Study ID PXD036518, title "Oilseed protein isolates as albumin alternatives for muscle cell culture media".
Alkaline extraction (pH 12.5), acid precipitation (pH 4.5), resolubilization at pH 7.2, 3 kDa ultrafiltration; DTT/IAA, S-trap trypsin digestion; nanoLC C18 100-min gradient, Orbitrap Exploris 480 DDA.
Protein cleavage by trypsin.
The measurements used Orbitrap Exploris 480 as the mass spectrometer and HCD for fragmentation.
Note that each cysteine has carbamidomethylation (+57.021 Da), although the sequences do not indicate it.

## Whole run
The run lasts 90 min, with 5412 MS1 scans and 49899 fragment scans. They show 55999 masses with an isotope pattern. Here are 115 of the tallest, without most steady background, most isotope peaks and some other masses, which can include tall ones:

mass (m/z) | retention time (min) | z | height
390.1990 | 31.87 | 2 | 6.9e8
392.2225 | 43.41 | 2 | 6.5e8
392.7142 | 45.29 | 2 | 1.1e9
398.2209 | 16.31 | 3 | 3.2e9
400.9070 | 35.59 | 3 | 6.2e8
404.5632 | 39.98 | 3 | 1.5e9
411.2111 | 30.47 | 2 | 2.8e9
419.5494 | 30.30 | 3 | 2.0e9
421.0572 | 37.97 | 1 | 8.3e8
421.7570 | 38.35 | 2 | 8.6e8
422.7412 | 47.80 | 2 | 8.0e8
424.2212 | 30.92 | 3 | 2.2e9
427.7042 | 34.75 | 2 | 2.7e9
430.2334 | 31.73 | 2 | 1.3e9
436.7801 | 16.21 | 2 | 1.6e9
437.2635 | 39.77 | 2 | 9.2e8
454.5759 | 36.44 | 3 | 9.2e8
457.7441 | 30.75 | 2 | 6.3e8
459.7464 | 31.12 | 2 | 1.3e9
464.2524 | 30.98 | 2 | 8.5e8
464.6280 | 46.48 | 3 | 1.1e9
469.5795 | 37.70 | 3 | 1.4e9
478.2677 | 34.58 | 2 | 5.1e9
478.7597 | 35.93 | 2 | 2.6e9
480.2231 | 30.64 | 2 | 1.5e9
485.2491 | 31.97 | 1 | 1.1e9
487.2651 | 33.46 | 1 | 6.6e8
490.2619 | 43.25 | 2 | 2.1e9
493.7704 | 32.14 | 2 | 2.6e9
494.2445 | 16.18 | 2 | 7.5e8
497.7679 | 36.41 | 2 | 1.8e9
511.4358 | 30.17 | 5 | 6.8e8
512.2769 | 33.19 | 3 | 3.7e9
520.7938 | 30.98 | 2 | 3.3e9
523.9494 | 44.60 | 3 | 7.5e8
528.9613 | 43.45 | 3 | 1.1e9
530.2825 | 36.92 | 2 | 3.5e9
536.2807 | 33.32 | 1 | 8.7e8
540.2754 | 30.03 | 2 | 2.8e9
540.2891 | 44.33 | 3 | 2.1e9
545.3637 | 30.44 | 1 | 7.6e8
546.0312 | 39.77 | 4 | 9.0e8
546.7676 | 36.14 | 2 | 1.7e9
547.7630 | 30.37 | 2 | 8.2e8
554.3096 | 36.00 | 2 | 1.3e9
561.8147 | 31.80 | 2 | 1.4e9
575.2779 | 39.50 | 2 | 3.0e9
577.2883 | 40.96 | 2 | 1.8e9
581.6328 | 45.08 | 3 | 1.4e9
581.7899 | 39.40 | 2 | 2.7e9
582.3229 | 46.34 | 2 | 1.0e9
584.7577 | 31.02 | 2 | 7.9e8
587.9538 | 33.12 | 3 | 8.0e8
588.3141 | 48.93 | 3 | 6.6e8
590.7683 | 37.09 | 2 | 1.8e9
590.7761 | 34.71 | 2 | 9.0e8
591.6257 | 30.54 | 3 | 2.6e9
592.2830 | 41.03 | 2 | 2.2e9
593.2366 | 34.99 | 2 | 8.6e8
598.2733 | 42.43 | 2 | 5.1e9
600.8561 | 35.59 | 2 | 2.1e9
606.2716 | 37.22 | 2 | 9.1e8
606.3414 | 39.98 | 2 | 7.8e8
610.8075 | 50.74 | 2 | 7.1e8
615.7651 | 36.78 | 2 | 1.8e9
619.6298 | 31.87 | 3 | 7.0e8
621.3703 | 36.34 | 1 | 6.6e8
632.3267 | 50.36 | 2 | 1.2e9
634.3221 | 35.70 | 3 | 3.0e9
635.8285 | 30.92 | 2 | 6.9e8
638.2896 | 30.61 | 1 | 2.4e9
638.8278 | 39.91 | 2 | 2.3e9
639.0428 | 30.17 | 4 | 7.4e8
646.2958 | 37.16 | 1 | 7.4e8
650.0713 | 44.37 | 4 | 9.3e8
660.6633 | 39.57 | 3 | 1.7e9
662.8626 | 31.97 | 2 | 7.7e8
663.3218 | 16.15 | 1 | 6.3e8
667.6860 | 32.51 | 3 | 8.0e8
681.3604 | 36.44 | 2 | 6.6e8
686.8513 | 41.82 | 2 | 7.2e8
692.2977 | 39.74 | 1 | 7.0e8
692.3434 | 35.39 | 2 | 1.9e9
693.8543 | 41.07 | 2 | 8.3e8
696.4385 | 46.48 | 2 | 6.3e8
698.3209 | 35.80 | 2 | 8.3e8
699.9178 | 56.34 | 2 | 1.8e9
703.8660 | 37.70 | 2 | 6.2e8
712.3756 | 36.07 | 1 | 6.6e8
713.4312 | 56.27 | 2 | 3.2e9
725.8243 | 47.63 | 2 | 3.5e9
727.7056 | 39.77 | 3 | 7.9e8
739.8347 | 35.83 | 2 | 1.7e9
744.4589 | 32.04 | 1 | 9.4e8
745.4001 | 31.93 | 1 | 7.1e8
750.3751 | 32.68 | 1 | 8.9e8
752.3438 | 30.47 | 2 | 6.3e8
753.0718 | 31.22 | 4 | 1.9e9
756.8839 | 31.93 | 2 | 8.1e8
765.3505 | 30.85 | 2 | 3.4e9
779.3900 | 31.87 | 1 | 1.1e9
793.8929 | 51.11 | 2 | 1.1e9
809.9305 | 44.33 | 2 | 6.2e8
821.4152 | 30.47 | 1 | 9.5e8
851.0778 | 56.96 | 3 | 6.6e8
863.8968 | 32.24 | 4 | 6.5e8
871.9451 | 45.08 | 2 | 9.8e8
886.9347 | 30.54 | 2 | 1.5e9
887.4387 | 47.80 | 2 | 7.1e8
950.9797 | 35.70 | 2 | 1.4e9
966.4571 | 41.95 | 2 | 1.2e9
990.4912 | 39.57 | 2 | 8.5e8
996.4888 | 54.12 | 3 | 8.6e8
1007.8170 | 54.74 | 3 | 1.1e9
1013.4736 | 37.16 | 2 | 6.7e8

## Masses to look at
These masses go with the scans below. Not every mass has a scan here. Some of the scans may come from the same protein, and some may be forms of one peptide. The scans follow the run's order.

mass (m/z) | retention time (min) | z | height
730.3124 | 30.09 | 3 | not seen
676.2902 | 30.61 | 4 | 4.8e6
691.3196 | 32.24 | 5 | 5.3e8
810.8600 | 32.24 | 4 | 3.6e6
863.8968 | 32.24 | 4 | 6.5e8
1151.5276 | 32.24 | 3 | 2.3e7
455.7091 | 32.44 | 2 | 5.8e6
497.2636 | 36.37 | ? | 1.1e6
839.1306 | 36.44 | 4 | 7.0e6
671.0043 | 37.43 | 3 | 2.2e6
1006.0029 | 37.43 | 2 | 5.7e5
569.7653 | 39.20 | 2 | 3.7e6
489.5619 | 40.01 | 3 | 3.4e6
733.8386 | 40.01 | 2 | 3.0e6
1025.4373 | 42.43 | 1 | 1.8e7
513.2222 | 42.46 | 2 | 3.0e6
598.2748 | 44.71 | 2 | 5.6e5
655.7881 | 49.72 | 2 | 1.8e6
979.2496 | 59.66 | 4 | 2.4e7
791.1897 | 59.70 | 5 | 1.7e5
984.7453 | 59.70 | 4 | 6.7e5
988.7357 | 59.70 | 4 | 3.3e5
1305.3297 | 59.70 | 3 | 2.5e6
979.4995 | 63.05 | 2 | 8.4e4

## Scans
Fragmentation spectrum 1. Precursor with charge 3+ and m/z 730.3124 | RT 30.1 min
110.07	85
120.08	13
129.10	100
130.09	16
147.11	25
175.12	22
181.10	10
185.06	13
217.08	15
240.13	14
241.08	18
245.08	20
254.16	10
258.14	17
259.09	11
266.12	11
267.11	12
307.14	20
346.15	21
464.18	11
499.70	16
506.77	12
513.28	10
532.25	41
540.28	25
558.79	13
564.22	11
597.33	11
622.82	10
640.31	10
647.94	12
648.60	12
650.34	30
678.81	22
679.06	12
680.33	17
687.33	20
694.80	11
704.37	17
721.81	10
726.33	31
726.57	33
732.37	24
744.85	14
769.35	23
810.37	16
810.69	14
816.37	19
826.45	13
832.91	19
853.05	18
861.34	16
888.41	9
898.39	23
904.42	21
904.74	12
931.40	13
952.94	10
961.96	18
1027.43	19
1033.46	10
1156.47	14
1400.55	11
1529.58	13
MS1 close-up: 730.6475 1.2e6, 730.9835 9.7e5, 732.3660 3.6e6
Possible identities:
1. RPQEEEEEEEDEKPQCK | 0.99
From: Glycinin G1 (GY1, P04776)
Peak labels: 147.11 -> y1 | 307.14 -> y2 | 532.25 -> y4 | 904.42 -> y7 | 1033.46 -> y8 | 254.16 -> b2 | 640.31 -> b5 | 769.35 -> b6 | 898.39 -> b7 | 1027.43 -> b8 | 1156.47 -> b9 | 1400.55 -> b11 | 1529.58 -> b12 | 129.10 -> y1-H2O | 130.09 -> y1-NH3

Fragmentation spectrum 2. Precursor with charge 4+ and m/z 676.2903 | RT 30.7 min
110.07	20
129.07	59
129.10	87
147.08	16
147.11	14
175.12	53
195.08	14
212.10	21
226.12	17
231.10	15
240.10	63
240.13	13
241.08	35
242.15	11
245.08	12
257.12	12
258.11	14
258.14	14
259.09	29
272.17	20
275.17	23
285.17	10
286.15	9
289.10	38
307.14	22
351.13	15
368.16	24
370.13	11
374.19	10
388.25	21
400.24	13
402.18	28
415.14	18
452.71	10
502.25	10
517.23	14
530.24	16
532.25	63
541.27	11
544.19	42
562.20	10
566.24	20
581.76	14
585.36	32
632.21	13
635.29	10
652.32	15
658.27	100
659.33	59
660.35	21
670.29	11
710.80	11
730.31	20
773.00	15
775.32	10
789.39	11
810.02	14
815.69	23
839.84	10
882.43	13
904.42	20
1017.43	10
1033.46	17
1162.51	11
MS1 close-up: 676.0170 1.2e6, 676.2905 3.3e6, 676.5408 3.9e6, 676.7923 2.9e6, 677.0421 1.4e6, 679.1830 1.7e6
Compared with scan 1, this peptide measures about 513.22 Da heavier. Shared peaks include scan 1's y1, y2, y4, y7 and y8.
Possible identities:
1. EQQQRPQEEEEEEEDEKPQCK | 0.99
From: Glycinin G1 (GY1, P04776)
Peak labels: 147.11 -> y1 | 307.14 -> y2 | 532.25 -> y4 | 660.35 -> y5 | 789.39 -> y6 | 904.42 -> y7 | 452.71 -> y7++ | 1033.46 -> y8 | 517.23 -> y8++ | 1162.51 -> y9 | 581.76 -> y9++ | 710.80 -> y11++ | 775.32 -> y12++ | 839.84 -> y13++ | 730.31 -> y17+++ | 773.00 -> y18+++ | 815.69 -> y19+++ | 258.11 -> b2 | 129.10 -> y1-H2O | 240.10 -> b2-H2O | 241.08 -> b2-NH3 | 368.16 -> b3-H2O | 652.32 -> b5-H2O

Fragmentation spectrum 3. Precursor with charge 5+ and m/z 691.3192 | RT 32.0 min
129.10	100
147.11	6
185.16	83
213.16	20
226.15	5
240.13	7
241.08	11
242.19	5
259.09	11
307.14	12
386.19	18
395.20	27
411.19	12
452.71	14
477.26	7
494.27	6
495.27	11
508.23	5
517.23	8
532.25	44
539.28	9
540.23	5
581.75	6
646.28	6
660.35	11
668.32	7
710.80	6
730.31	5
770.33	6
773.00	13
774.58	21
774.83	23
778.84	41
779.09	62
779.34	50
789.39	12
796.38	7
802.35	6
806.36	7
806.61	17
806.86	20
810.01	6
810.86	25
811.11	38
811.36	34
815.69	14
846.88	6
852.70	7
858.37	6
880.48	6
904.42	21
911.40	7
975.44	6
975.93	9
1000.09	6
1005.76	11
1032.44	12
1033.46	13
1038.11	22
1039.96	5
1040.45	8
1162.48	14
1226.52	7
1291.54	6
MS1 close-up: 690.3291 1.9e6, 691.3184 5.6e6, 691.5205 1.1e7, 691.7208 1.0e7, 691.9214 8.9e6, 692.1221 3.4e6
Compared with scan 2, the neutral mass is about 750.43 Da heavier. Shared peaks include that scan's y7++, y8, y8++, y9++, y11++, y17+++, y18+++ and y19+++.
Possible identities:
1. VIKPPTDEQQQRPQEEEEEEEDEKPQCK | 0.99
From: Glycinin G1 (GY1, P04776)
Peak labels: 147.11 -> y1 | 307.14 -> y2 | 532.25 -> y4 | 660.35 -> y5 | 789.39 -> y6 | 395.20 -> y6++ | 904.42 -> y7 | 452.71 -> y7++ | 1033.46 -> y8 | 517.23 -> y8++ | 581.75 -> y9++ | 1291.54 -> y10 | 646.28 -> y10++ | 710.80 -> y11++ | 730.31 -> y17+++ | 773.00 -> y18+++ | 815.69 -> y19+++ | 858.37 -> y20+++ | 1005.76 -> y24+++ | 1038.11 -> y25+++ | 213.16 -> b2 | 880.48 -> b8 | 129.10 -> y1-H2O | 386.19 -> y6-H2O++ | 508.23 -> y8-H2O++ | 185.16 -> a2 | 411.19 -> int(PPTD) | 540.23 -> int(PPTDE)

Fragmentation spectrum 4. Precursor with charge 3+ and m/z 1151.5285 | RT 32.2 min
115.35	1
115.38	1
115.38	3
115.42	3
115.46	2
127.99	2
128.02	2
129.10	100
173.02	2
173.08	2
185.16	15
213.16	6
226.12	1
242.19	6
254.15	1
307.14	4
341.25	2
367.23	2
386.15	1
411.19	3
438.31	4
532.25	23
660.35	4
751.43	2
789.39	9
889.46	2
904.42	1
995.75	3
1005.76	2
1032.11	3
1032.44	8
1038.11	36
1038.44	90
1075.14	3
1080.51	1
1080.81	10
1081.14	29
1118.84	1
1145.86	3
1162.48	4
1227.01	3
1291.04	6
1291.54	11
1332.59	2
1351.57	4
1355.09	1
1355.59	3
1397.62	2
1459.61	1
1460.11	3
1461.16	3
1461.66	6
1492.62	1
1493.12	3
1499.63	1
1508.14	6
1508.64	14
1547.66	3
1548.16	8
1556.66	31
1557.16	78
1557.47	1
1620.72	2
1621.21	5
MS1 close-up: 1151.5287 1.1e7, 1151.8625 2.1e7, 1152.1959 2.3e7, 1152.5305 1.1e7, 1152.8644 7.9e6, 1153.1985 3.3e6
The same neutral mass as scan 3, in a different charge state and at about the same time. Shared peaks include that scan's b2, y2, y4, y5, y6, y7, y10 and y25+++.
Possible identities:
1. VIKPPTDEQQQRPQEEEEEEEDEKPQCK | 0.90
From: Glycinin G1 (GY1, P04776)
Peak labels: 307.14 -> y2 | 532.25 -> y4 | 660.35 -> y5 | 789.39 -> y6 | 904.42 -> y7 | 1291.54 -> y10 | 1351.57 -> y21++ | 1459.61 -> y23++ | 1508.14 -> y24++ | 1556.66 -> y25++ | 1038.11 -> y25+++ | 1620.72 -> y26++ | 1080.81 -> y26+++ | 213.16 -> b2 | 341.25 -> b3 | 438.31 -> b4 | 751.43 -> b7 | 1332.59 -> b22++ | 1461.16 -> b24++ | 129.10 -> y1-H2O | 1499.63 -> y24-NH3++ | 1547.66 -> y25-H2O++ | 1548.16 -> y25-NH3++ | 185.16 -> a2 | 1145.86 -> p-NH3+++ | 386.15 -> int(PQC) | 411.19 -> int(PPTD) | 1038.44 -> y25+++ M+1 | 1081.14 -> y26+++ M+1 | 1460.11 -> y23++ M+1 | 1461.66 -> b24++ M+1 | 1508.64 -> y24++ M+1 | 1557.16 -> y25++ M+1 | 1621.21 -> y26++ M+1

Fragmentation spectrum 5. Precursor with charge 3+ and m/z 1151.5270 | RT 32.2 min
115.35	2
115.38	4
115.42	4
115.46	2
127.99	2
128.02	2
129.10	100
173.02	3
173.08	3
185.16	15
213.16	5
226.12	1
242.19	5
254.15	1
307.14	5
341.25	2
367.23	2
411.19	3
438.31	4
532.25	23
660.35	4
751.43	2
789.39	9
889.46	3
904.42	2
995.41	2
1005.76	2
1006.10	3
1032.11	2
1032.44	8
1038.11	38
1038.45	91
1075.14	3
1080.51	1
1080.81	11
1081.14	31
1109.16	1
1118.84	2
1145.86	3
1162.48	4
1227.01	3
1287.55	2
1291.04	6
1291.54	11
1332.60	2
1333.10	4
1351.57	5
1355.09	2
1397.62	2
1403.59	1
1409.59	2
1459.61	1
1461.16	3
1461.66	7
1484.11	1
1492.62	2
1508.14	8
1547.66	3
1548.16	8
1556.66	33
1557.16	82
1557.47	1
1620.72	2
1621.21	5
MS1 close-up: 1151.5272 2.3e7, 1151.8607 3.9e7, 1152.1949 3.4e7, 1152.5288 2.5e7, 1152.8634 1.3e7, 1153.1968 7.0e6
The same neutral mass as scan 3, at another charge and at about the same time. The peaks in common include that scan's b2, y2, y4, y5, y6, y7, y10 and y25+++.
Possible identities:
1. VIKPPTDEQQQRPQEEEEEEEDEKPQCK | 0.90
From: Glycinin G1 (GY1, P04776)
Peak labels: 307.14 -> y2 | 532.25 -> y4 | 660.35 -> y5 | 789.39 -> y6 | 904.42 -> y7 | 1291.54 -> y10 | 1351.57 -> y21++ | 1459.61 -> y23++ | 1508.14 -> y24++ | 1556.66 -> y25++ | 1038.11 -> y25+++ | 1620.72 -> y26++ | 1080.81 -> y26+++ | 213.16 -> b2 | 341.25 -> b3 | 438.31 -> b4 | 751.43 -> b7 | 1332.60 -> b22++ | 1461.16 -> b24++ | 129.10 -> y1-H2O | 1547.66 -> y25-H2O++ | 1548.16 -> y25-NH3++ | 185.16 -> a2 | 1145.86 -> p-NH3+++ | 411.19 -> int(PPTD) | 1038.45 -> y25+++ M+1 | 1081.14 -> y26+++ M+1 | 1333.10 -> b22++ M+1 | 1461.66 -> b24++ M+1 | 1557.16 -> y25++ M+1 | 1621.21 -> y26++ M+1

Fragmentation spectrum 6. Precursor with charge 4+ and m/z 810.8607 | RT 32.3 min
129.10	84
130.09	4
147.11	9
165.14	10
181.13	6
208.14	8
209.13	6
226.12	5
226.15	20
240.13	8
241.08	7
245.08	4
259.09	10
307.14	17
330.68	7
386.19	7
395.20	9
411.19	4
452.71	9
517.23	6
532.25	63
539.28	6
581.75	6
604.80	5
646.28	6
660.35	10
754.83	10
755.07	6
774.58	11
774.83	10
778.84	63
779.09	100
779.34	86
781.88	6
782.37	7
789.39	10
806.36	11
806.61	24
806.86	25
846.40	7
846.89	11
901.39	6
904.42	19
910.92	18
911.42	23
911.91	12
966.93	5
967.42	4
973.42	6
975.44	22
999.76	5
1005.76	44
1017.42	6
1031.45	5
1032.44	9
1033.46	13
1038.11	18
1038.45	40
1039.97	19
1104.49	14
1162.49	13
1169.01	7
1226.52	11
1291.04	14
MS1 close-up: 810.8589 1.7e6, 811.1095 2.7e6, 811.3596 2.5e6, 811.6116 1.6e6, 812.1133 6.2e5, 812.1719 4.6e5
Against scan 5, this peptide measures about 212.15 Da lighter. The two peak together, so the shorter may have broken off the longer in the ion source. The peaks in common include that scan's y2, y4, y5, y6, y7 and y25+++. Moved by the same mass, divided by the ion's charge: that scan's b4 to 226.15 (b2 here), b7 to 539.28 (b5 here), b22++ to 1226.52 (b20++ here).
Possible identities:
1. KPPTDEQQQRPQEEEEEEEDEKPQCK | 0.99
From: Glycinin G1 (GY1, P04776)
Peak labels: 147.11 -> y1 | 307.14 -> y2 | 532.25 -> y4 | 660.35 -> y5 | 330.68 -> y5++ | 789.39 -> y6 | 395.20 -> y6++ | 904.42 -> y7 | 452.71 -> y7++ | 1033.46 -> y8 | 517.23 -> y8++ | 581.75 -> y9++ | 646.28 -> y10++ | 901.39 -> y21+++ | 973.42 -> y23+++ | 1005.76 -> y24+++ | 1038.11 -> y25+++ | 778.84 -> y25++++ | 226.15 -> b2 | 539.28 -> b5 | 604.80 -> b10++ | 781.88 -> b13++ | 846.40 -> b14++ | 910.92 -> b15++ | 975.44 -> b16++ | 1039.97 -> b17++ | 1104.49 -> b18++ | 1169.01 -> b19++ | 1226.52 -> b20++ | 1291.04 -> b21++ | 129.10 -> y1-H2O | 130.09 -> y1-NH3 | 386.19 -> y6-H2O++ | 208.14 -> b2-H2O | 209.13 -> b2-NH3 | 966.93 -> b16-NH3++ | 1031.45 -> b17-NH3++ | 806.36 -> p-H2O++++ | 806.61 -> p-NH3++++ | 226.12 -> int(PQ) | 241.08 -> int(EE-H2O) | 245.08 -> int(DE) | 259.09 -> int(EE) | 411.19 -> int(PPTD) | 779.09 -> y25++++ M+1 | 779.34 -> y25++++ M+2 | 806.86 -> p-NH3++++ M+1 | 911.42 -> b15++ M+1 | 1038.45 -> y25+++ M+1

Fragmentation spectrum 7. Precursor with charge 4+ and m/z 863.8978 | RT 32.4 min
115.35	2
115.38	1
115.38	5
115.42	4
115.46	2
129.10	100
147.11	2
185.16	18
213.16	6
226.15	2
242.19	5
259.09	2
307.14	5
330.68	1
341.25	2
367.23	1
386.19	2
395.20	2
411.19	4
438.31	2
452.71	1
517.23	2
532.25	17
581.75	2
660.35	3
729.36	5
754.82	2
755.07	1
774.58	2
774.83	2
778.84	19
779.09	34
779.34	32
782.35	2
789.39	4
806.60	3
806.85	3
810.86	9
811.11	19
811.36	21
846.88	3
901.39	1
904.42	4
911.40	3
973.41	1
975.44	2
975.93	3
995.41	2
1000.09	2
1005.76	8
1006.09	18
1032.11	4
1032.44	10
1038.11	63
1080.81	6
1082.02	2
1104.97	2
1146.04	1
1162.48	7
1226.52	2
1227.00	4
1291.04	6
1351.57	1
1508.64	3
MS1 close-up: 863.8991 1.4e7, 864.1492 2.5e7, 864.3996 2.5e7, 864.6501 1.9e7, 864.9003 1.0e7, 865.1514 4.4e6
The same neutral mass as scan 4, at another charge and at about the same time. Recurring here: scan 4's y2, y4, y5, y6, y7, y21++, y25+++ and y26+++.
Possible identities:
1. VIKPPTDEQQQRPQEEEEEEEDEKPQCK | 0.90
From: Glycinin G1 (GY1, P04776)
Peak labels: 147.11 -> y1 | 307.14 -> y2 | 532.25 -> y4 | 660.35 -> y5 | 330.68 -> y5++ | 789.39 -> y6 | 395.20 -> y6++ | 904.42 -> y7 | 452.71 -> y7++ | 517.23 -> y8++ | 581.75 -> y9++ | 1351.57 -> y21++ | 901.39 -> y21+++ | 973.41 -> y23+++ | 1005.76 -> y24+++ | 1038.11 -> y25+++ | 778.84 -> y25++++ | 1080.81 -> y26+++ | 810.86 -> y26++++ | 213.16 -> b2 | 341.25 -> b3 | 438.31 -> b4 | 1146.04 -> b19++ | 129.10 -> y1-H2O | 386.19 -> y6-H2O++ | 185.16 -> a2 | 411.19 -> int(PPTD) | 779.09 -> y25++++ M+1 | 779.34 -> y25++++ M+2 | 811.11 -> y26++++ M+1 | 811.36 -> y26++++ M+2 | 1006.09 -> y24+++ M+1

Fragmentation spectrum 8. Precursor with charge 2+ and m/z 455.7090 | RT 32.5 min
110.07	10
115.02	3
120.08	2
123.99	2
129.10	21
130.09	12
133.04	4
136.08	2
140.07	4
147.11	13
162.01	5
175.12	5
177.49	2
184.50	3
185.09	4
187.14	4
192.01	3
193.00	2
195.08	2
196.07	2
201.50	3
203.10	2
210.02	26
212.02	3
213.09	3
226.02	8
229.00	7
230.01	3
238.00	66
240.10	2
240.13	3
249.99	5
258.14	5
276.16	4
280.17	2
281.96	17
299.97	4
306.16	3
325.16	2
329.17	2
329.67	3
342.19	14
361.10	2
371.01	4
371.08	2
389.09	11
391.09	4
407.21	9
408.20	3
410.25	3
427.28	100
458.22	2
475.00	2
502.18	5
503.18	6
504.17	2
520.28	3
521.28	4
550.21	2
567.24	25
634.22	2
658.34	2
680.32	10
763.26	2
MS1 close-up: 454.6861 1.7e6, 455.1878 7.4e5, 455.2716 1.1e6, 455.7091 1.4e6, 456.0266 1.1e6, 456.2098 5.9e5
Possible identities:
1. ETICTMR | 0.45
2. ETLCTMR | 0.45
3. another sequence or form | 0.10
The sequence fits with Ile and with Leu.
From: Glycinin G1 (GY1, P04776) (or a close relative)
Peak labels (first sequence): 175.12 -> y1 | 306.16 -> y2 | 407.21 -> y3 | 567.24 -> y4 | 680.32 -> y5 | 550.21 -> y4-NH3 | 213.09 -> b2-H2O | 203.10 -> a2 | 133.04 -> imm(C(cam))

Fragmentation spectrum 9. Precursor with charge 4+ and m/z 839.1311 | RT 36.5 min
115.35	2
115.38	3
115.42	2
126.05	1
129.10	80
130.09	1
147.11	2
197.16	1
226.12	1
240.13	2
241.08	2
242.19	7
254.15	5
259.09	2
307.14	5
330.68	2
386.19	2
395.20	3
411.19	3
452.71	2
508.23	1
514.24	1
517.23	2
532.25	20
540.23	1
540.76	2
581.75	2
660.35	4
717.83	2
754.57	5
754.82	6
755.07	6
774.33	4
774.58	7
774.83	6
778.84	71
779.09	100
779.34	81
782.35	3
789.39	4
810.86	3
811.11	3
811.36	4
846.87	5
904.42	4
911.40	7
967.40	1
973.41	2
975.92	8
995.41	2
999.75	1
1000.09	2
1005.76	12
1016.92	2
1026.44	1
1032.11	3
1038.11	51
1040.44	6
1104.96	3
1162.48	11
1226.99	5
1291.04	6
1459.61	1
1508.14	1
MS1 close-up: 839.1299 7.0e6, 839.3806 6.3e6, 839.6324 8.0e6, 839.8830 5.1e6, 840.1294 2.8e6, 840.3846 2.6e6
Relative to scan 5, this peptide measures about 99.06 Da lighter. The peaks in common include scan 5's y2, y4, y5, y6, y7, y23++, y24++ and y25+++. Shifted by that mass: scan 5's b3 to 242.19 (b2 here).
Possible identities:
1. IKPPTDEQQQRPQEEEEEEEDEKPQCK | 0.90
From: Glycinin G1 (GY1, P04776)
Peak labels: 147.11 -> y1 | 307.14 -> y2 | 532.25 -> y4 | 660.35 -> y5 | 330.68 -> y5++ | 789.39 -> y6 | 395.20 -> y6++ | 904.42 -> y7 | 452.71 -> y7++ | 517.23 -> y8++ | 581.75 -> y9++ | 1016.92 -> y16++ | 1459.61 -> y23++ | 973.41 -> y23+++ | 1508.14 -> y24++ | 1005.76 -> y24+++ | 754.57 -> y24++++ | 1038.11 -> y25+++ | 778.84 -> y25++++ | 810.86 -> y26++++ | 242.19 -> b2 | 129.10 -> y1-H2O | 130.09 -> y1-NH3 | 514.24 -> y4-H2O | 386.19 -> y6-H2O++ | 508.23 -> y8-H2O++ | 411.19 -> int(PPTD) | 540.23 -> int(PPTDE) | 754.82 -> y24++++ M+1 | 755.07 -> y24++++ M+2 | 779.09 -> y25++++ M+1 | 779.34 -> y25++++ M+2 | 811.11 -> y26++++ M+1 | 811.36 -> y26++++ M+2

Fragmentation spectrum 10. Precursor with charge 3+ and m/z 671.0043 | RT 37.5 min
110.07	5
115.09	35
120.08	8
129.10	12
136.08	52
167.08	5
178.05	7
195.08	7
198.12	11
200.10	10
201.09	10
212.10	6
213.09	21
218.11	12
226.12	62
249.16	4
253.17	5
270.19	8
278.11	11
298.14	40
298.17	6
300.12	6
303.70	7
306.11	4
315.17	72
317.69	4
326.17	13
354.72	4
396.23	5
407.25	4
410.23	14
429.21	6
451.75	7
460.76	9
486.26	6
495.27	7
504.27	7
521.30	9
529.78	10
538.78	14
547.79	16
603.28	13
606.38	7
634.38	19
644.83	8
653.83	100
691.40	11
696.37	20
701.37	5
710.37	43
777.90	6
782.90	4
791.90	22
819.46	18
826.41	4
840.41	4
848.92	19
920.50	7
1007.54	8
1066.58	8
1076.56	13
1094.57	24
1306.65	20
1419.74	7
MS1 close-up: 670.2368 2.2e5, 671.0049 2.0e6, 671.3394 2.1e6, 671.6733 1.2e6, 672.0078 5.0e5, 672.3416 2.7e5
Possible identities:
1. LRHNIGQTSSPDIYNPQA | 0.99
From: Glycinin G1 (GY1, P04776)
Peak labels: 218.11 -> y2 | 315.17 -> y3 | 429.21 -> y4 | 270.19 -> b2 | 407.25 -> b3 | 521.30 -> b4 | 634.38 -> b5 | 317.69 -> b5++ | 691.40 -> b6 | 819.46 -> b7 | 410.23 -> b7++ | 920.50 -> b8 | 460.76 -> b8++ | 1007.54 -> b9 | 504.27 -> b9++ | 1094.57 -> b10 | 547.79 -> b10++ | 1306.65 -> b12 | 653.83 -> b12++ | 1419.74 -> b13 | 710.37 -> b13++ | 791.90 -> b14++ | 848.92 -> b15++ | 200.10 -> y2-H2O | 201.09 -> y2-NH3 | 298.14 -> y3-NH3 | 253.17 -> b2-NH3 | 451.75 -> b8-H2O++ | 495.27 -> b9-H2O++ | 1076.56 -> b10-H2O | 538.78 -> b10-H2O++ | 644.83 -> b12-H2O++ | 701.37 -> b13-H2O++ | 782.90 -> b14-H2O++ | 840.41 -> b15-NH3++ | 606.38 -> a5 | 1066.58 -> a10 | 198.12 -> int(PQ-CO) | 212.10 -> int(NP) | 213.09 -> int(PD) | 226.12 -> int(PQ) | 278.11 -> int(YN) | 300.12 -> int(SPD) | 326.17 -> int(PDI) | 603.28 -> int(PDIYN) | 110.07 -> imm(H) | 136.08 -> imm(Y)

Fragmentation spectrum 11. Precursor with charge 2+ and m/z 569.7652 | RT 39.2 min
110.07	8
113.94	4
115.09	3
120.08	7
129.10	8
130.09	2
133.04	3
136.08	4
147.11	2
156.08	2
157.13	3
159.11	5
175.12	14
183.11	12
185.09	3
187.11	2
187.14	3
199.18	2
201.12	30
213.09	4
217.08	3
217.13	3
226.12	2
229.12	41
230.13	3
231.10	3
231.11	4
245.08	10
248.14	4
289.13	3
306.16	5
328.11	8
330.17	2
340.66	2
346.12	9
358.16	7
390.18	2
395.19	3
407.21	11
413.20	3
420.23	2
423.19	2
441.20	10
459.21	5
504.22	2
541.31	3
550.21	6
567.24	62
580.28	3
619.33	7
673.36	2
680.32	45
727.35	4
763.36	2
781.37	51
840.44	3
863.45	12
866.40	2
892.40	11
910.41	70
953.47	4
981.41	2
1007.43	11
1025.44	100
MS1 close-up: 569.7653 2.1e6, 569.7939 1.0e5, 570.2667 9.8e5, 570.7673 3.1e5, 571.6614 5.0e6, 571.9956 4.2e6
Possible identities:
1. IDETICTMR | 0.99
From: Glycinin G1 (GY1, P04776) (or a close relative)
Peak labels: 175.12 -> y1 | 306.16 -> y2 | 407.21 -> y3 | 567.24 -> y4 | 680.32 -> y5 | 340.66 -> y5++ | 781.37 -> y6 | 910.41 -> y7 | 1025.44 -> y8 | 229.12 -> b2 | 358.16 -> b3 | 459.21 -> b4 | 289.13 -> y2-NH3 | 390.18 -> y3-NH3 | 550.21 -> y4-NH3 | 763.36 -> y6-H2O | 892.40 -> y7-H2O | 1007.43 -> y8-H2O | 504.22 -> y8-H2O++ | 441.20 -> b4-H2O | 201.12 -> a2 | 330.17 -> a3 | 213.09 -> int(ET-H2O) | 217.08 -> int(DE-CO) | 231.10 -> int(ET) | 245.08 -> int(DE) | 328.11 -> int(DET-H2O) | 346.12 -> int(DET) | 133.04 -> imm(C(cam))

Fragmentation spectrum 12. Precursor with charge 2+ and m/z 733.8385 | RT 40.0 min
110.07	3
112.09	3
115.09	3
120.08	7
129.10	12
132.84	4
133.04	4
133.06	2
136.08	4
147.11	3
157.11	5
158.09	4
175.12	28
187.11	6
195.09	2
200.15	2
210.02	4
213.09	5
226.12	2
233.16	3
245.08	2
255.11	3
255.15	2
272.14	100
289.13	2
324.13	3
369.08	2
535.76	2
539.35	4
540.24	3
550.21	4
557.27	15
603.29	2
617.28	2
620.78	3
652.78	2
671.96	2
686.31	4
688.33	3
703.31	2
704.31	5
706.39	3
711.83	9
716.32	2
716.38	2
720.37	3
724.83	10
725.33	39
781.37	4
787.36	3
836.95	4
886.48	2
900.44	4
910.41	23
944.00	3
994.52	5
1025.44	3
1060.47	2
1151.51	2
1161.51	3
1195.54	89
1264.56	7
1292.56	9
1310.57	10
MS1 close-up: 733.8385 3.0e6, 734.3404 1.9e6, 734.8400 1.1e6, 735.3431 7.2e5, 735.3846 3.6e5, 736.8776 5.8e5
Relative to scan 11, the neutral mass is about 328.15 Da heavier. Recurring here: scan 11's y1, y6, y7 and y8. Shifted by that mass: scan 11's b2 to 557.27 (b5 here), b3 to 686.31 (b6 here), b4 to 787.36 (b7 here).
Possible identities:
1. RN(deam)GIDETICTMR | 0.99
From: Glycinin G1 (GY1, P04776) (or a close relative)
Peak labels: 175.12 -> y1 | 781.37 -> y6 | 910.41 -> y7 | 1025.44 -> y8 | 1195.54 -> y10 | 1310.57 -> y11 | 272.14 -> b2 | 557.27 -> b5 | 686.31 -> b6 | 787.36 -> b7 | 900.44 -> b8 | 1060.47 -> b9 | 1161.51 -> b10 | 1292.56 -> b11 | 157.11 -> y1-H2O | 158.09 -> y1-NH3 | 289.13 -> y2-NH3 | 550.21 -> y4-NH3 | 255.11 -> b2-NH3 | 540.24 -> b5-NH3 | 1264.56 -> a11 | 724.83 -> p-H2O++ | 725.33 -> p-NH3++ | 245.08 -> int(DE) | 112.09 -> imm(R-NH3) | 133.04 -> imm(C(cam))

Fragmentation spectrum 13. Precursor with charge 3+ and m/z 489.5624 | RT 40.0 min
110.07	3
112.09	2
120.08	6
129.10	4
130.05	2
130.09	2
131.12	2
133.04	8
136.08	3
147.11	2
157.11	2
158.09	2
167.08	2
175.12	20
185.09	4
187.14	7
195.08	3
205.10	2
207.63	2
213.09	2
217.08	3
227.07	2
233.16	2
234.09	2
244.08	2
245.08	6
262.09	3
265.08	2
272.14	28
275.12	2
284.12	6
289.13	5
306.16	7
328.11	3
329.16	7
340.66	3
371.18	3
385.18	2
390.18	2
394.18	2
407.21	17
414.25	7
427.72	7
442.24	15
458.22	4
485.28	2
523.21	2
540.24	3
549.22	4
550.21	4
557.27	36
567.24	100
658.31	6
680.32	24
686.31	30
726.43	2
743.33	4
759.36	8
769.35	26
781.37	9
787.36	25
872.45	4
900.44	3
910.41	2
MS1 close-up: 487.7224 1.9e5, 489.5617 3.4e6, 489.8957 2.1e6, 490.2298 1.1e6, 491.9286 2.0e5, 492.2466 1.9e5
The same neutral mass as scan 12, at another charge and at about the same time. Shared peaks include scan 12's b2, b5, b6, b7, b8, y1, y6 and y7.
Possible identities:
1. RN(deam)GIDETICTMR | 0.99
From: Glycinin G1 (GY1, P04776) (or a close relative)
Peak labels: 175.12 -> y1 | 306.16 -> y2 | 407.21 -> y3 | 567.24 -> y4 | 284.12 -> y4++ | 680.32 -> y5 | 340.66 -> y5++ | 781.37 -> y6 | 910.41 -> y7 | 272.14 -> b2 | 329.16 -> b3 | 442.24 -> b4 | 557.27 -> b5 | 686.31 -> b6 | 787.36 -> b7 | 394.18 -> b7++ | 900.44 -> b8 | 157.11 -> y1-H2O | 158.09 -> y1-NH3 | 289.13 -> y2-NH3 | 390.18 -> y3-NH3 | 549.22 -> y4-H2O | 550.21 -> y4-NH3 | 275.12 -> y4-H2O++ | 540.24 -> b5-NH3 | 769.35 -> b7-H2O | 385.18 -> b7-H2O++ | 414.25 -> a4 | 658.31 -> a6 | 759.36 -> a7 | 872.45 -> a8 | 217.08 -> int(DE-CO) | 227.07 -> int(DE-H2O) | 234.09 -> int(CT-CO) | 244.08 -> int(CT-H2O) | 245.08 -> int(DE) | 262.09 -> int(CT) | 112.09 -> imm(R-NH3) | 133.04 -> imm(C(cam))

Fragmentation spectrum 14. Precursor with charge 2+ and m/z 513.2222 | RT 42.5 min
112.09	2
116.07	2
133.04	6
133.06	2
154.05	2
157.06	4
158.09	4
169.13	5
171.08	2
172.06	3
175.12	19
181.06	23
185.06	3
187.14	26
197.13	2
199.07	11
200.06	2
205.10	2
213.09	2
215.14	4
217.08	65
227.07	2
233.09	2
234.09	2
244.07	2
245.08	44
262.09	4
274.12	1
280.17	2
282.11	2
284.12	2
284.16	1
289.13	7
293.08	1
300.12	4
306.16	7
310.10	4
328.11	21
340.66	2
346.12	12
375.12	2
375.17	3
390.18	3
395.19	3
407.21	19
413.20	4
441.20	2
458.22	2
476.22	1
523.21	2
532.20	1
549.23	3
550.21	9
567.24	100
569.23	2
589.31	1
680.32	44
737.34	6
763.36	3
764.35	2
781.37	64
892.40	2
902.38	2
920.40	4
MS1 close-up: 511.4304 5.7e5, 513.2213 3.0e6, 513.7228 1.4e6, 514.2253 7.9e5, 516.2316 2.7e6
Relative to scan 11, this peptide measures about 113.09 Da lighter. The peaks in common include scan 11's y1, y2, y3, y4, y5, y5++ and y6. Moved by the same mass: scan 11's b3 to 245.08 (b2 here), b4 to 346.12 (b3 here).
Possible identities:
1. DETICTMR | 0.99
From: Glycinin G1 (GY1, P04776) (or a close relative)
Peak labels: 175.12 -> y1 | 306.16 -> y2 | 407.21 -> y3 | 567.24 -> y4 | 284.12 -> y4++ | 680.32 -> y5 | 340.66 -> y5++ | 781.37 -> y6 | 245.08 -> b2 | 346.12 -> b3 | 158.09 -> y1-NH3 | 289.13 -> y2-NH3 | 390.18 -> y3-NH3 | 549.23 -> y4-H2O | 550.21 -> y4-NH3 | 763.36 -> y6-H2O | 764.35 -> y6-NH3 | 892.40 -> y7-H2O | 227.07 -> b2-H2O | 328.11 -> b3-H2O | 441.20 -> b4-H2O | 217.08 -> a2 | 187.14 -> int(TI-CO) | 197.13 -> int(TI-H2O) | 205.10 -> int(TM-CO) | 215.14 -> int(TI) | 233.09 -> int(TM) | 234.09 -> int(CT-CO) | 244.07 -> int(CT-H2O) | 262.09 -> int(CT) | 274.12 -> int(IC) | 375.17 -> int(TIC) | 112.09 -> imm(R-NH3) | 133.04 -> imm(C(cam))

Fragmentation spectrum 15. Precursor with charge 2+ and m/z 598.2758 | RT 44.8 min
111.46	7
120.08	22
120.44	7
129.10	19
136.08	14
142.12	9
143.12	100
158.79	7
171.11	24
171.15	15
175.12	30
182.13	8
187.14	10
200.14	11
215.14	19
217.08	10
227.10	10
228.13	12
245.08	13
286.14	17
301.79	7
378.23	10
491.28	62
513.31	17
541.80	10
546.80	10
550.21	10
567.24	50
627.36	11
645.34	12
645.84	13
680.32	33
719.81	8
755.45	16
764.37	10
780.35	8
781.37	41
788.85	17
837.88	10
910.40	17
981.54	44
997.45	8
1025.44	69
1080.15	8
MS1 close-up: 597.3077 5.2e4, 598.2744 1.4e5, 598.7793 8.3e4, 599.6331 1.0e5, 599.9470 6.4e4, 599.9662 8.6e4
Relative to scan 11, this peptide measures about 57.02 Da heavier. Shared peaks include scan 11's y1, y4, y5, y6, y7 and y8. Moved by the same mass: that scan's b2 to 286.14 (b3 here).
Possible identities:
1. GIDETICTMR | 0.99
From: Glycinin G1 (GY1, P04776) (or a close relative)
Peak labels: 175.12 -> y1 | 567.24 -> y4 | 680.32 -> y5 | 781.37 -> y6 | 910.40 -> y7 | 1025.44 -> y8 | 171.11 -> b2 | 286.14 -> b3 | 550.21 -> y4-NH3 | 143.12 -> a2 | 187.14 -> int(TI-CO) | 215.14 -> int(TI) | 217.08 -> int(DE-CO) | 245.08 -> int(DE)

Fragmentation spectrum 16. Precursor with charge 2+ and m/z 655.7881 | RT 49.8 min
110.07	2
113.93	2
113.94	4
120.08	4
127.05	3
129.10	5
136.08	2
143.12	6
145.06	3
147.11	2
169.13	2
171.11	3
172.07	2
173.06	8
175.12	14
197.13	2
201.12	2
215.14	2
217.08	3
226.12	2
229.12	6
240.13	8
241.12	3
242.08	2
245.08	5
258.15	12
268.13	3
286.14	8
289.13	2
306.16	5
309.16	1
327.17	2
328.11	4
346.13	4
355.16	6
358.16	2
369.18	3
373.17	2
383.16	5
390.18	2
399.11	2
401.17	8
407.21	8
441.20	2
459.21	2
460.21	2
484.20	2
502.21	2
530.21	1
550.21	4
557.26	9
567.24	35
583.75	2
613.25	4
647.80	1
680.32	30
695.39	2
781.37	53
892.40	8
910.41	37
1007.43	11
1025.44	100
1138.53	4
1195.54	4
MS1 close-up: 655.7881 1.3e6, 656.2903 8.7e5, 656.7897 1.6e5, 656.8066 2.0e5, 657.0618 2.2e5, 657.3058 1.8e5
Against scan 12, the neutral mass is about 156.10 Da lighter. The peaks in common include that scan's y1, y6, y7, y8 and y10. Shifted by that mass: that scan's b5 to 401.17 (b4 here), b6 to 530.21 (b5 here).
Possible identities:
1. N(deam)GIDETICTMR | 0.99
From: Glycinin G1 (GY1, P04776) (or a close relative)
Peak labels: 175.12 -> y1 | 306.16 -> y2 | 407.21 -> y3 | 567.24 -> y4 | 680.32 -> y5 | 781.37 -> y6 | 910.41 -> y7 | 1025.44 -> y8 | 1138.53 -> y9 | 1195.54 -> y10 | 173.06 -> b2 | 286.14 -> b3 | 401.17 -> b4 | 530.21 -> b5 | 289.13 -> y2-NH3 | 390.18 -> y3-NH3 | 550.21 -> y4-NH3 | 892.40 -> y7-H2O | 1007.43 -> y8-H2O | 268.13 -> b3-H2O | 383.16 -> b4-H2O | 613.25 -> b6-H2O | 145.06 -> a2 | 258.15 -> a3 | 373.17 -> a4 | 502.21 -> a5 | 143.12 -> int(GI-CO) | 171.11 -> int(GI) | 197.13 -> int(TI-H2O) | 201.12 -> int(ID-CO) | 215.14 -> int(TI) | 217.08 -> int(DE-CO) | 229.12 -> int(ID) | 245.08 -> int(DE) | 328.11 -> int(DET-H2O) | 346.13 -> int(DET) | 358.16 -> int(IDE) | 459.21 -> int(IDET)

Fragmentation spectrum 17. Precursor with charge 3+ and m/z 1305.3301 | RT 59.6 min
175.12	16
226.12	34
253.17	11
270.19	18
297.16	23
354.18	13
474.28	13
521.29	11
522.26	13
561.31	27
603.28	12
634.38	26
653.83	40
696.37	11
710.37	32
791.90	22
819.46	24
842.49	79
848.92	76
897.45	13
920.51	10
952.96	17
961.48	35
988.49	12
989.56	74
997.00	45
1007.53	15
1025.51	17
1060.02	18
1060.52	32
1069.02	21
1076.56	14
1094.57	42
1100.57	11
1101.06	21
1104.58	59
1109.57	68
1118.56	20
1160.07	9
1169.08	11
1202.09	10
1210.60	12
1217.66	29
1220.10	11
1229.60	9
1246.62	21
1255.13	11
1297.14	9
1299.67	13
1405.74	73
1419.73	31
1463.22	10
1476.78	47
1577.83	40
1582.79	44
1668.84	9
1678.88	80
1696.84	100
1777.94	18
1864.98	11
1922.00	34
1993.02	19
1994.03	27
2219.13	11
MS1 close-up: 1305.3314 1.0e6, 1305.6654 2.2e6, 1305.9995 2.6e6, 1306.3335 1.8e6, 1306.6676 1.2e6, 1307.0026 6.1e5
Compared with scan 10, this peptide measures about 1902.98 Da heavier. The peaks in common include that scan's b8, b9, b10, b12++, b13, b13++, b14++ and b15++.
Possible identities:
1. LRHNIGQTSSPDIYNPQAGSVTTATSLDFPALSWLR | 0.99
From: Glycinin G1 (GY1, P04776)
Peak labels: 175.12 -> y1 | 474.28 -> y3 | 561.31 -> y4 | 842.49 -> y7 | 989.56 -> y8 | 1104.58 -> y9 | 1217.66 -> y10 | 1405.74 -> y12 | 1476.78 -> y13 | 1577.83 -> y14 | 1678.88 -> y15 | 1777.94 -> y16 | 1864.98 -> y17 | 1922.00 -> y18 | 1109.57 -> y21++ | 270.19 -> b2 | 521.29 -> b4 | 634.38 -> b5 | 819.46 -> b7 | 920.51 -> b8 | 1007.53 -> b9 | 1094.57 -> b10 | 653.83 -> b12++ | 1419.73 -> b13 | 710.37 -> b13++ | 1582.79 -> b14 | 791.90 -> b14++ | 1696.84 -> b15 | 848.92 -> b15++ | 897.45 -> b16++ | 961.48 -> b17++ | 997.00 -> b18++ | 1025.51 -> b19++ | 1069.02 -> b20++ | 1118.56 -> b21++ | 1169.08 -> b22++ | 1255.13 -> b24++ | 1463.22 -> b28++ | 1100.57 -> y21-H2O++ | 1101.06 -> y21-NH3++ | 253.17 -> b2-NH3 | 1076.56 -> b10-H2O | 952.96 -> b17-NH3++ | 988.49 -> b18-NH3++ | 1060.02 -> b20-H2O++ | 1060.52 -> b20-NH3++ | 1160.07 -> b22-H2O++ | 1210.60 -> b23-H2O++ | 1246.62 -> b24-NH3++ | 1297.14 -> b25-NH3++ | 1668.84 -> a15 | 226.12 -> int(PQ) | 297.16 -> int(PQA) | 354.18 -> int(PQAG) | 603.28 -> int(PDIYN)

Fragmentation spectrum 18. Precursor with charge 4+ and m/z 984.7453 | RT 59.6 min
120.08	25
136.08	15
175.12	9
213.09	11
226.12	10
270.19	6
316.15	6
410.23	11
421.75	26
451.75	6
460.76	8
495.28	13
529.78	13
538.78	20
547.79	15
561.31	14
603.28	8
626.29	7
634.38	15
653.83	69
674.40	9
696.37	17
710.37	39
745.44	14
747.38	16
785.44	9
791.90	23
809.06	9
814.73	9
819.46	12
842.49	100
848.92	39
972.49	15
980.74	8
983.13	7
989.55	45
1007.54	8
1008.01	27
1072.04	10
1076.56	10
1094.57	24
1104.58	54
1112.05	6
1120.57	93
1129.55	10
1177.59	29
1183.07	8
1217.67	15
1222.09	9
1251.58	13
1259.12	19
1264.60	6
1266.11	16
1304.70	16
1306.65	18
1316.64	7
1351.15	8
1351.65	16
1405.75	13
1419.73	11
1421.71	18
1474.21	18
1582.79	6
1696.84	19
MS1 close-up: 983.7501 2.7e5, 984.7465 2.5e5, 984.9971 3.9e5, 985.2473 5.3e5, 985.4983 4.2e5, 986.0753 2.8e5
Possible identities: unassigned

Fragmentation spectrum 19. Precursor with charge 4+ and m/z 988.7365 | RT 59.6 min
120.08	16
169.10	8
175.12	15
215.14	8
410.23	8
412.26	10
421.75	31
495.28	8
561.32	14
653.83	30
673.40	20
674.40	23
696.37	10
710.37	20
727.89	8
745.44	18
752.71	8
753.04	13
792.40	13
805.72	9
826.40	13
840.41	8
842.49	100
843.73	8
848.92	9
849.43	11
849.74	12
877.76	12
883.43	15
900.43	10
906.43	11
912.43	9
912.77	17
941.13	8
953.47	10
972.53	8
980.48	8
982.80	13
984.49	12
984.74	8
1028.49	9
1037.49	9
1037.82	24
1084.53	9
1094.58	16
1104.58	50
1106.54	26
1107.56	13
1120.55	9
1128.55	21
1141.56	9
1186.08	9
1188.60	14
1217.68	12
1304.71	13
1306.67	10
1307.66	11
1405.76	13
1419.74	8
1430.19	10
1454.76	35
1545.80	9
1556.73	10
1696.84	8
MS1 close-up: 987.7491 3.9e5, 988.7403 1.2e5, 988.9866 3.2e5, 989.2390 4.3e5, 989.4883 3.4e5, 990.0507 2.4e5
Possible identities: no reliable match

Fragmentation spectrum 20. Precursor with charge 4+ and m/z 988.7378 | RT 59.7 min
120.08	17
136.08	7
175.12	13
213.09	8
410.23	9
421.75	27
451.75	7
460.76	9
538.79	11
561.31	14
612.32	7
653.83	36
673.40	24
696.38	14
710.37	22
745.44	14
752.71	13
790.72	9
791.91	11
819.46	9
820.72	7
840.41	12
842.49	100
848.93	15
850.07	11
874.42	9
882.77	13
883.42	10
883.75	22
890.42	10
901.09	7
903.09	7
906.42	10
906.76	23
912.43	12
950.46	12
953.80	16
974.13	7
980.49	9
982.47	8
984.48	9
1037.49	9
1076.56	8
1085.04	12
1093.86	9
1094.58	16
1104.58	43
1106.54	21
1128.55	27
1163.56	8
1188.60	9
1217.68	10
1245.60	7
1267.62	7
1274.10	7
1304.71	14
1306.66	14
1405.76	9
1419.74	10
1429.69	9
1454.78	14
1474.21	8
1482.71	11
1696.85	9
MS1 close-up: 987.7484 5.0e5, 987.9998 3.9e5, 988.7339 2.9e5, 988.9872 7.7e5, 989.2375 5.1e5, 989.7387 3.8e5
Possible identities: none found

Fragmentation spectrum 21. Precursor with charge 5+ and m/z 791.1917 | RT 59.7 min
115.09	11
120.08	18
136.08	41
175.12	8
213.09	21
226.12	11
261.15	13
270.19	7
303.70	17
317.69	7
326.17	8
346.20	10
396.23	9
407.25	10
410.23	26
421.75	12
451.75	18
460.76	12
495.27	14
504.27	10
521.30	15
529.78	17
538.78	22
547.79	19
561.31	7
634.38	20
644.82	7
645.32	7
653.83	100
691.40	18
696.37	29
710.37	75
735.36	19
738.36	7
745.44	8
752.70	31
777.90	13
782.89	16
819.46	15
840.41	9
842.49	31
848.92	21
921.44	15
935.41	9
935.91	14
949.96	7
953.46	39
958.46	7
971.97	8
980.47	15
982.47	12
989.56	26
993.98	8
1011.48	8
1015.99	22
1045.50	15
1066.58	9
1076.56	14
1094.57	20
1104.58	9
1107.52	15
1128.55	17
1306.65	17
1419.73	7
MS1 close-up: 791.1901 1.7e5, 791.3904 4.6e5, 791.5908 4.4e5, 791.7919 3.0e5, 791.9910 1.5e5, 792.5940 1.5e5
Compared with scan 17, this peptide measures about 37.95 Da heavier. Recurring here: scan 17's b12++, b13, b13++, b15++, y1, y4, y7 and y8. Moved by the same mass, divided by the ion's charge: that scan's y21++ to 1128.55.
Possible identities:
1. LRHNIGQTSSPDIYNPQAGSVTTATSLDFPALSWLR with a potassium ion in place of a proton (+37.956 Da) (unlocalised) | 0.90
From: Glycinin G1 (GY1, P04776)
Peak labels: 175.12 -> y1 | 561.31 -> y4 | 745.44 -> y6 | 842.49 -> y7 | 421.75 -> y7++ | 989.56 -> y8 | 980.47 -> y18++ | 1015.99 -> y19++ | 1128.55 -> y21++ | 270.19 -> b2 | 407.25 -> b3 | 521.30 -> b4 | 261.15 -> b4++ | 634.38 -> b5 | 317.69 -> b5++ | 691.40 -> b6 | 346.20 -> b6++ | 819.46 -> b7 | 410.23 -> b7++ | 460.76 -> b8++ | 504.27 -> b9++ | 1094.57 -> b10 | 547.79 -> b10++ | 1306.65 -> b12 | 653.83 -> b12++ | 1419.73 -> b13 | 710.37 -> b13++ | 848.92 -> b15++ | 971.97 -> y18-NH3++ | 451.75 -> b8-H2O++ | 495.27 -> b9-H2O++ | 1076.56 -> b10-H2O | 538.78 -> b10-H2O++ | 644.82 -> b12-H2O++ | 645.32 -> b12-NH3++ | 782.89 -> b14-H2O++ | 840.41 -> b15-NH3++ | 213.09 -> int(PD) | 226.12 -> int(PQ) | 326.17 -> int(PDI) | 120.08 -> imm(F) | 136.08 -> imm(Y)

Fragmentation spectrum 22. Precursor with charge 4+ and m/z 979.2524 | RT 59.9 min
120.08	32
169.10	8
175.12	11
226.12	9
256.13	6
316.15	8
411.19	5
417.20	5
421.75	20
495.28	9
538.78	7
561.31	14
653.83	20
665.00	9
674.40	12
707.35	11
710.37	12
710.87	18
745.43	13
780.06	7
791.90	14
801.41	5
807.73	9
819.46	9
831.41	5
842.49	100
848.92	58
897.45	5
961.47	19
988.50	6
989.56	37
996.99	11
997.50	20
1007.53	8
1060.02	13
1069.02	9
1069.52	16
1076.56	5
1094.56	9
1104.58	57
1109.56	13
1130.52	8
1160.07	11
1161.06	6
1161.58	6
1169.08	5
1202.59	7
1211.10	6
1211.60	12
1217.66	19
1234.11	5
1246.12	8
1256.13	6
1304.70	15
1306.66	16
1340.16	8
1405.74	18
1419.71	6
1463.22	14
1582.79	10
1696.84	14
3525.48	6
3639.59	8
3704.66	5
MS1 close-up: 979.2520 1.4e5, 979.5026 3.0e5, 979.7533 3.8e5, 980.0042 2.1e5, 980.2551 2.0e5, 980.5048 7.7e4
The same neutral mass as scan 17, at another charge and at about the same time. The peaks in common include scan 17's b28++, y1, y4, y7, y8, y9, y10 and y12.
Possible identities:
1. LRHNIGQTSSPDIYNPQAGSVTTATSLDFPALSWLR | 0.99
From: Glycinin G1 (GY1, P04776)
Peak labels: 175.12 -> y1 | 561.31 -> y4 | 674.40 -> y5 | 745.43 -> y6 | 842.49 -> y7 | 421.75 -> y7++ | 989.56 -> y8 | 495.28 -> y8++ | 1104.58 -> y9 | 1217.66 -> y10 | 1304.70 -> y11 | 1405.74 -> y12 | 819.46 -> b7 | 1007.53 -> b9 | 1094.56 -> b10 | 1306.66 -> b12 | 653.83 -> b12++ | 710.37 -> b13++ | 1582.79 -> b14 | 791.90 -> b14++ | 1696.84 -> b15 | 848.92 -> b15++ | 897.45 -> b16++ | 961.47 -> b17++ | 996.99 -> b18++ | 665.00 -> b18+++ | 1069.02 -> b20++ | 1169.08 -> b22++ | 1463.22 -> b28++ | 1076.56 -> b10-H2O | 538.78 -> b10-H2O++ | 1060.02 -> b20-H2O++ | 1109.56 -> b21-H2O++ | 1160.07 -> b22-H2O++ | 1211.10 -> b23-NH3++ | 1246.12 -> b24-H2O++ | 1340.16 -> b26-H2O++ | 169.10 -> int(PA) | 226.12 -> int(PQ) | 316.15 -> int(SLD) | 417.20 -> int(TSLD) | 120.08 -> imm(F) | 710.87 -> b13++ M+1 | 997.50 -> b18++ M+1 | 1069.52 -> b20++ M+1 | 1211.60 -> b23-NH3++ M+1

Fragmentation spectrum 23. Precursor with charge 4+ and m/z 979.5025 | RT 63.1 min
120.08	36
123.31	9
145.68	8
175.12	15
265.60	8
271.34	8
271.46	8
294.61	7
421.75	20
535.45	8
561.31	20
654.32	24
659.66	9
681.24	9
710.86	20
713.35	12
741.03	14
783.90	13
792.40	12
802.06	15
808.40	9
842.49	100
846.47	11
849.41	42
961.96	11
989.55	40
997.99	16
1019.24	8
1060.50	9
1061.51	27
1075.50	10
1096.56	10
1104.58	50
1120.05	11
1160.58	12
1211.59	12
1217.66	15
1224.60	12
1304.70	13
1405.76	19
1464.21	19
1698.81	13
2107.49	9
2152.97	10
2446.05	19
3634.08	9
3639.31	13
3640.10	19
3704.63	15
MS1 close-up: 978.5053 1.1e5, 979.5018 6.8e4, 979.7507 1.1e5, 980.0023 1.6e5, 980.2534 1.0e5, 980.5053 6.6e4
Against scan 22, the neutral mass is about 1.00 Da heavier. Recurring here: scan 22's y4, y7, y7++, y8, y9, y10, y11 and y12. Moved by the same mass, divided by the ion's charge: that scan's b12++ to 654.32, b13++ to 710.86, b14++ to 792.40, b15++ to 849.41, b17++ to 961.96.
Possible identities:
1. LRHN(deam)IGQTSSPDIYNPQAGSVTTATSLDFPALSWLR | 0.55
2. LRHNIGQ(deam)TSSPDIYNPQAGSVTTATSLDFPALSWLR | 0.25
3. another sequence or form | 0.20
Positional isomers that this scan does not fully resolve.
From: Glycinin G1 (GY1, P04776), if the peptide is right
Peak labels (first sequence): 175.12 -> y1 | 561.31 -> y4 | 842.49 -> y7 | 421.75 -> y7++ | 989.55 -> y8 | 1104.58 -> y9 | 1217.66 -> y10 | 1304.70 -> y11 | 1405.76 -> y12 | 654.32 -> b12++ | 710.86 -> b13++ | 792.40 -> b14++ | 849.41 -> b15++ | 961.96 -> b17++ | 713.35 -> b20+++ | 1060.50 -> b20-H2O++ | 1160.58 -> b22-H2O++ | 1211.59 -> b23-NH3++ | 120.08 -> imm(F)

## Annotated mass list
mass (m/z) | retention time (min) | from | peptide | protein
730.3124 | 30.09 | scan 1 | RPQEEEEEEEDEKPQCK | GY1
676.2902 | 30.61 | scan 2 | EQQQRPQEEEEEEEDEKPQCK | GY1
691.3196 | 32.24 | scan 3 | VIKPPTDEQQQRPQEEEEEEEDEKPQCK | GY1
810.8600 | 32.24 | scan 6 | KPPTDEQQQRPQEEEEEEEDEKPQCK | GY1
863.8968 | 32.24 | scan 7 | VIKPPTDEQQQRPQEEEEEEEDEKPQCK | GY1
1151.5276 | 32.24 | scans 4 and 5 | VIKPPTDEQQQRPQEEEEEEEDEKPQCK | GY1
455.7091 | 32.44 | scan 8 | ETICTMR (I or L uncertain) | GY1 (or a close relative)
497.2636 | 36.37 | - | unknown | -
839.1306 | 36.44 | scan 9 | IKPPTDEQQQRPQEEEEEEEDEKPQCK | GY1
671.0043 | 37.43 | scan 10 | LRHNIGQTSSPDIYNPQA | GY1
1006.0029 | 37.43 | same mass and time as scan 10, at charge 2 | LRHNIGQTSSPDIYNPQA | GY1
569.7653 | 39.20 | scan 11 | IDETICTMR | GY1 (or a close relative)
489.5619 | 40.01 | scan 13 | RN(deam)GIDETICTMR | GY1 (or a close relative)
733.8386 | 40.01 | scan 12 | RN(deam)GIDETICTMR | GY1 (or a close relative)
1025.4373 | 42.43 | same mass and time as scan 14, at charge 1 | DETICTMR | GY1 (or a close relative)
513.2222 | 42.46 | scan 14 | DETICTMR | GY1 (or a close relative)
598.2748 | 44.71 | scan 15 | GIDETICTMR | GY1 (or a close relative)
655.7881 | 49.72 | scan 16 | N(deam)GIDETICTMR | GY1 (or a close relative)
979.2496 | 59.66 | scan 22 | LRHNIGQTSSPDIYNPQAGSVTTATSLDFPALSWLR | GY1
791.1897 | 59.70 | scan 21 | LRHNIGQTSSPDIYNPQAGSVTTATSLDFPALSWLR + a potassium ion in place of a proton (+37.956 Da) (site open) | GY1
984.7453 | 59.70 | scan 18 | unknown | -
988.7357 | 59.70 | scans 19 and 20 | unknown | -
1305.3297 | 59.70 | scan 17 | LRHNIGQTSSPDIYNPQAGSVTTATSLDFPALSWLR | GY1
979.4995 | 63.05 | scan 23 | LRHN(deam)IGQTSSPDIYNPQAGSVTTATSLDFPALSWLR (uncertain) | GY1, if the peptide is right

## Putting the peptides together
- Scans 1, 2, 3, 4, 5, 6, 7, 8, 9, 10, 11, 12, 13, 14, 15, 16, 17, 21 and 22: 13 peptides of Glycinin G1 (GY1, P04776). These scans cover residues 264-291 and 309-356 of its 495 residues. 6 of the peptides could also come from a close relative. Scan 23 may belong here too.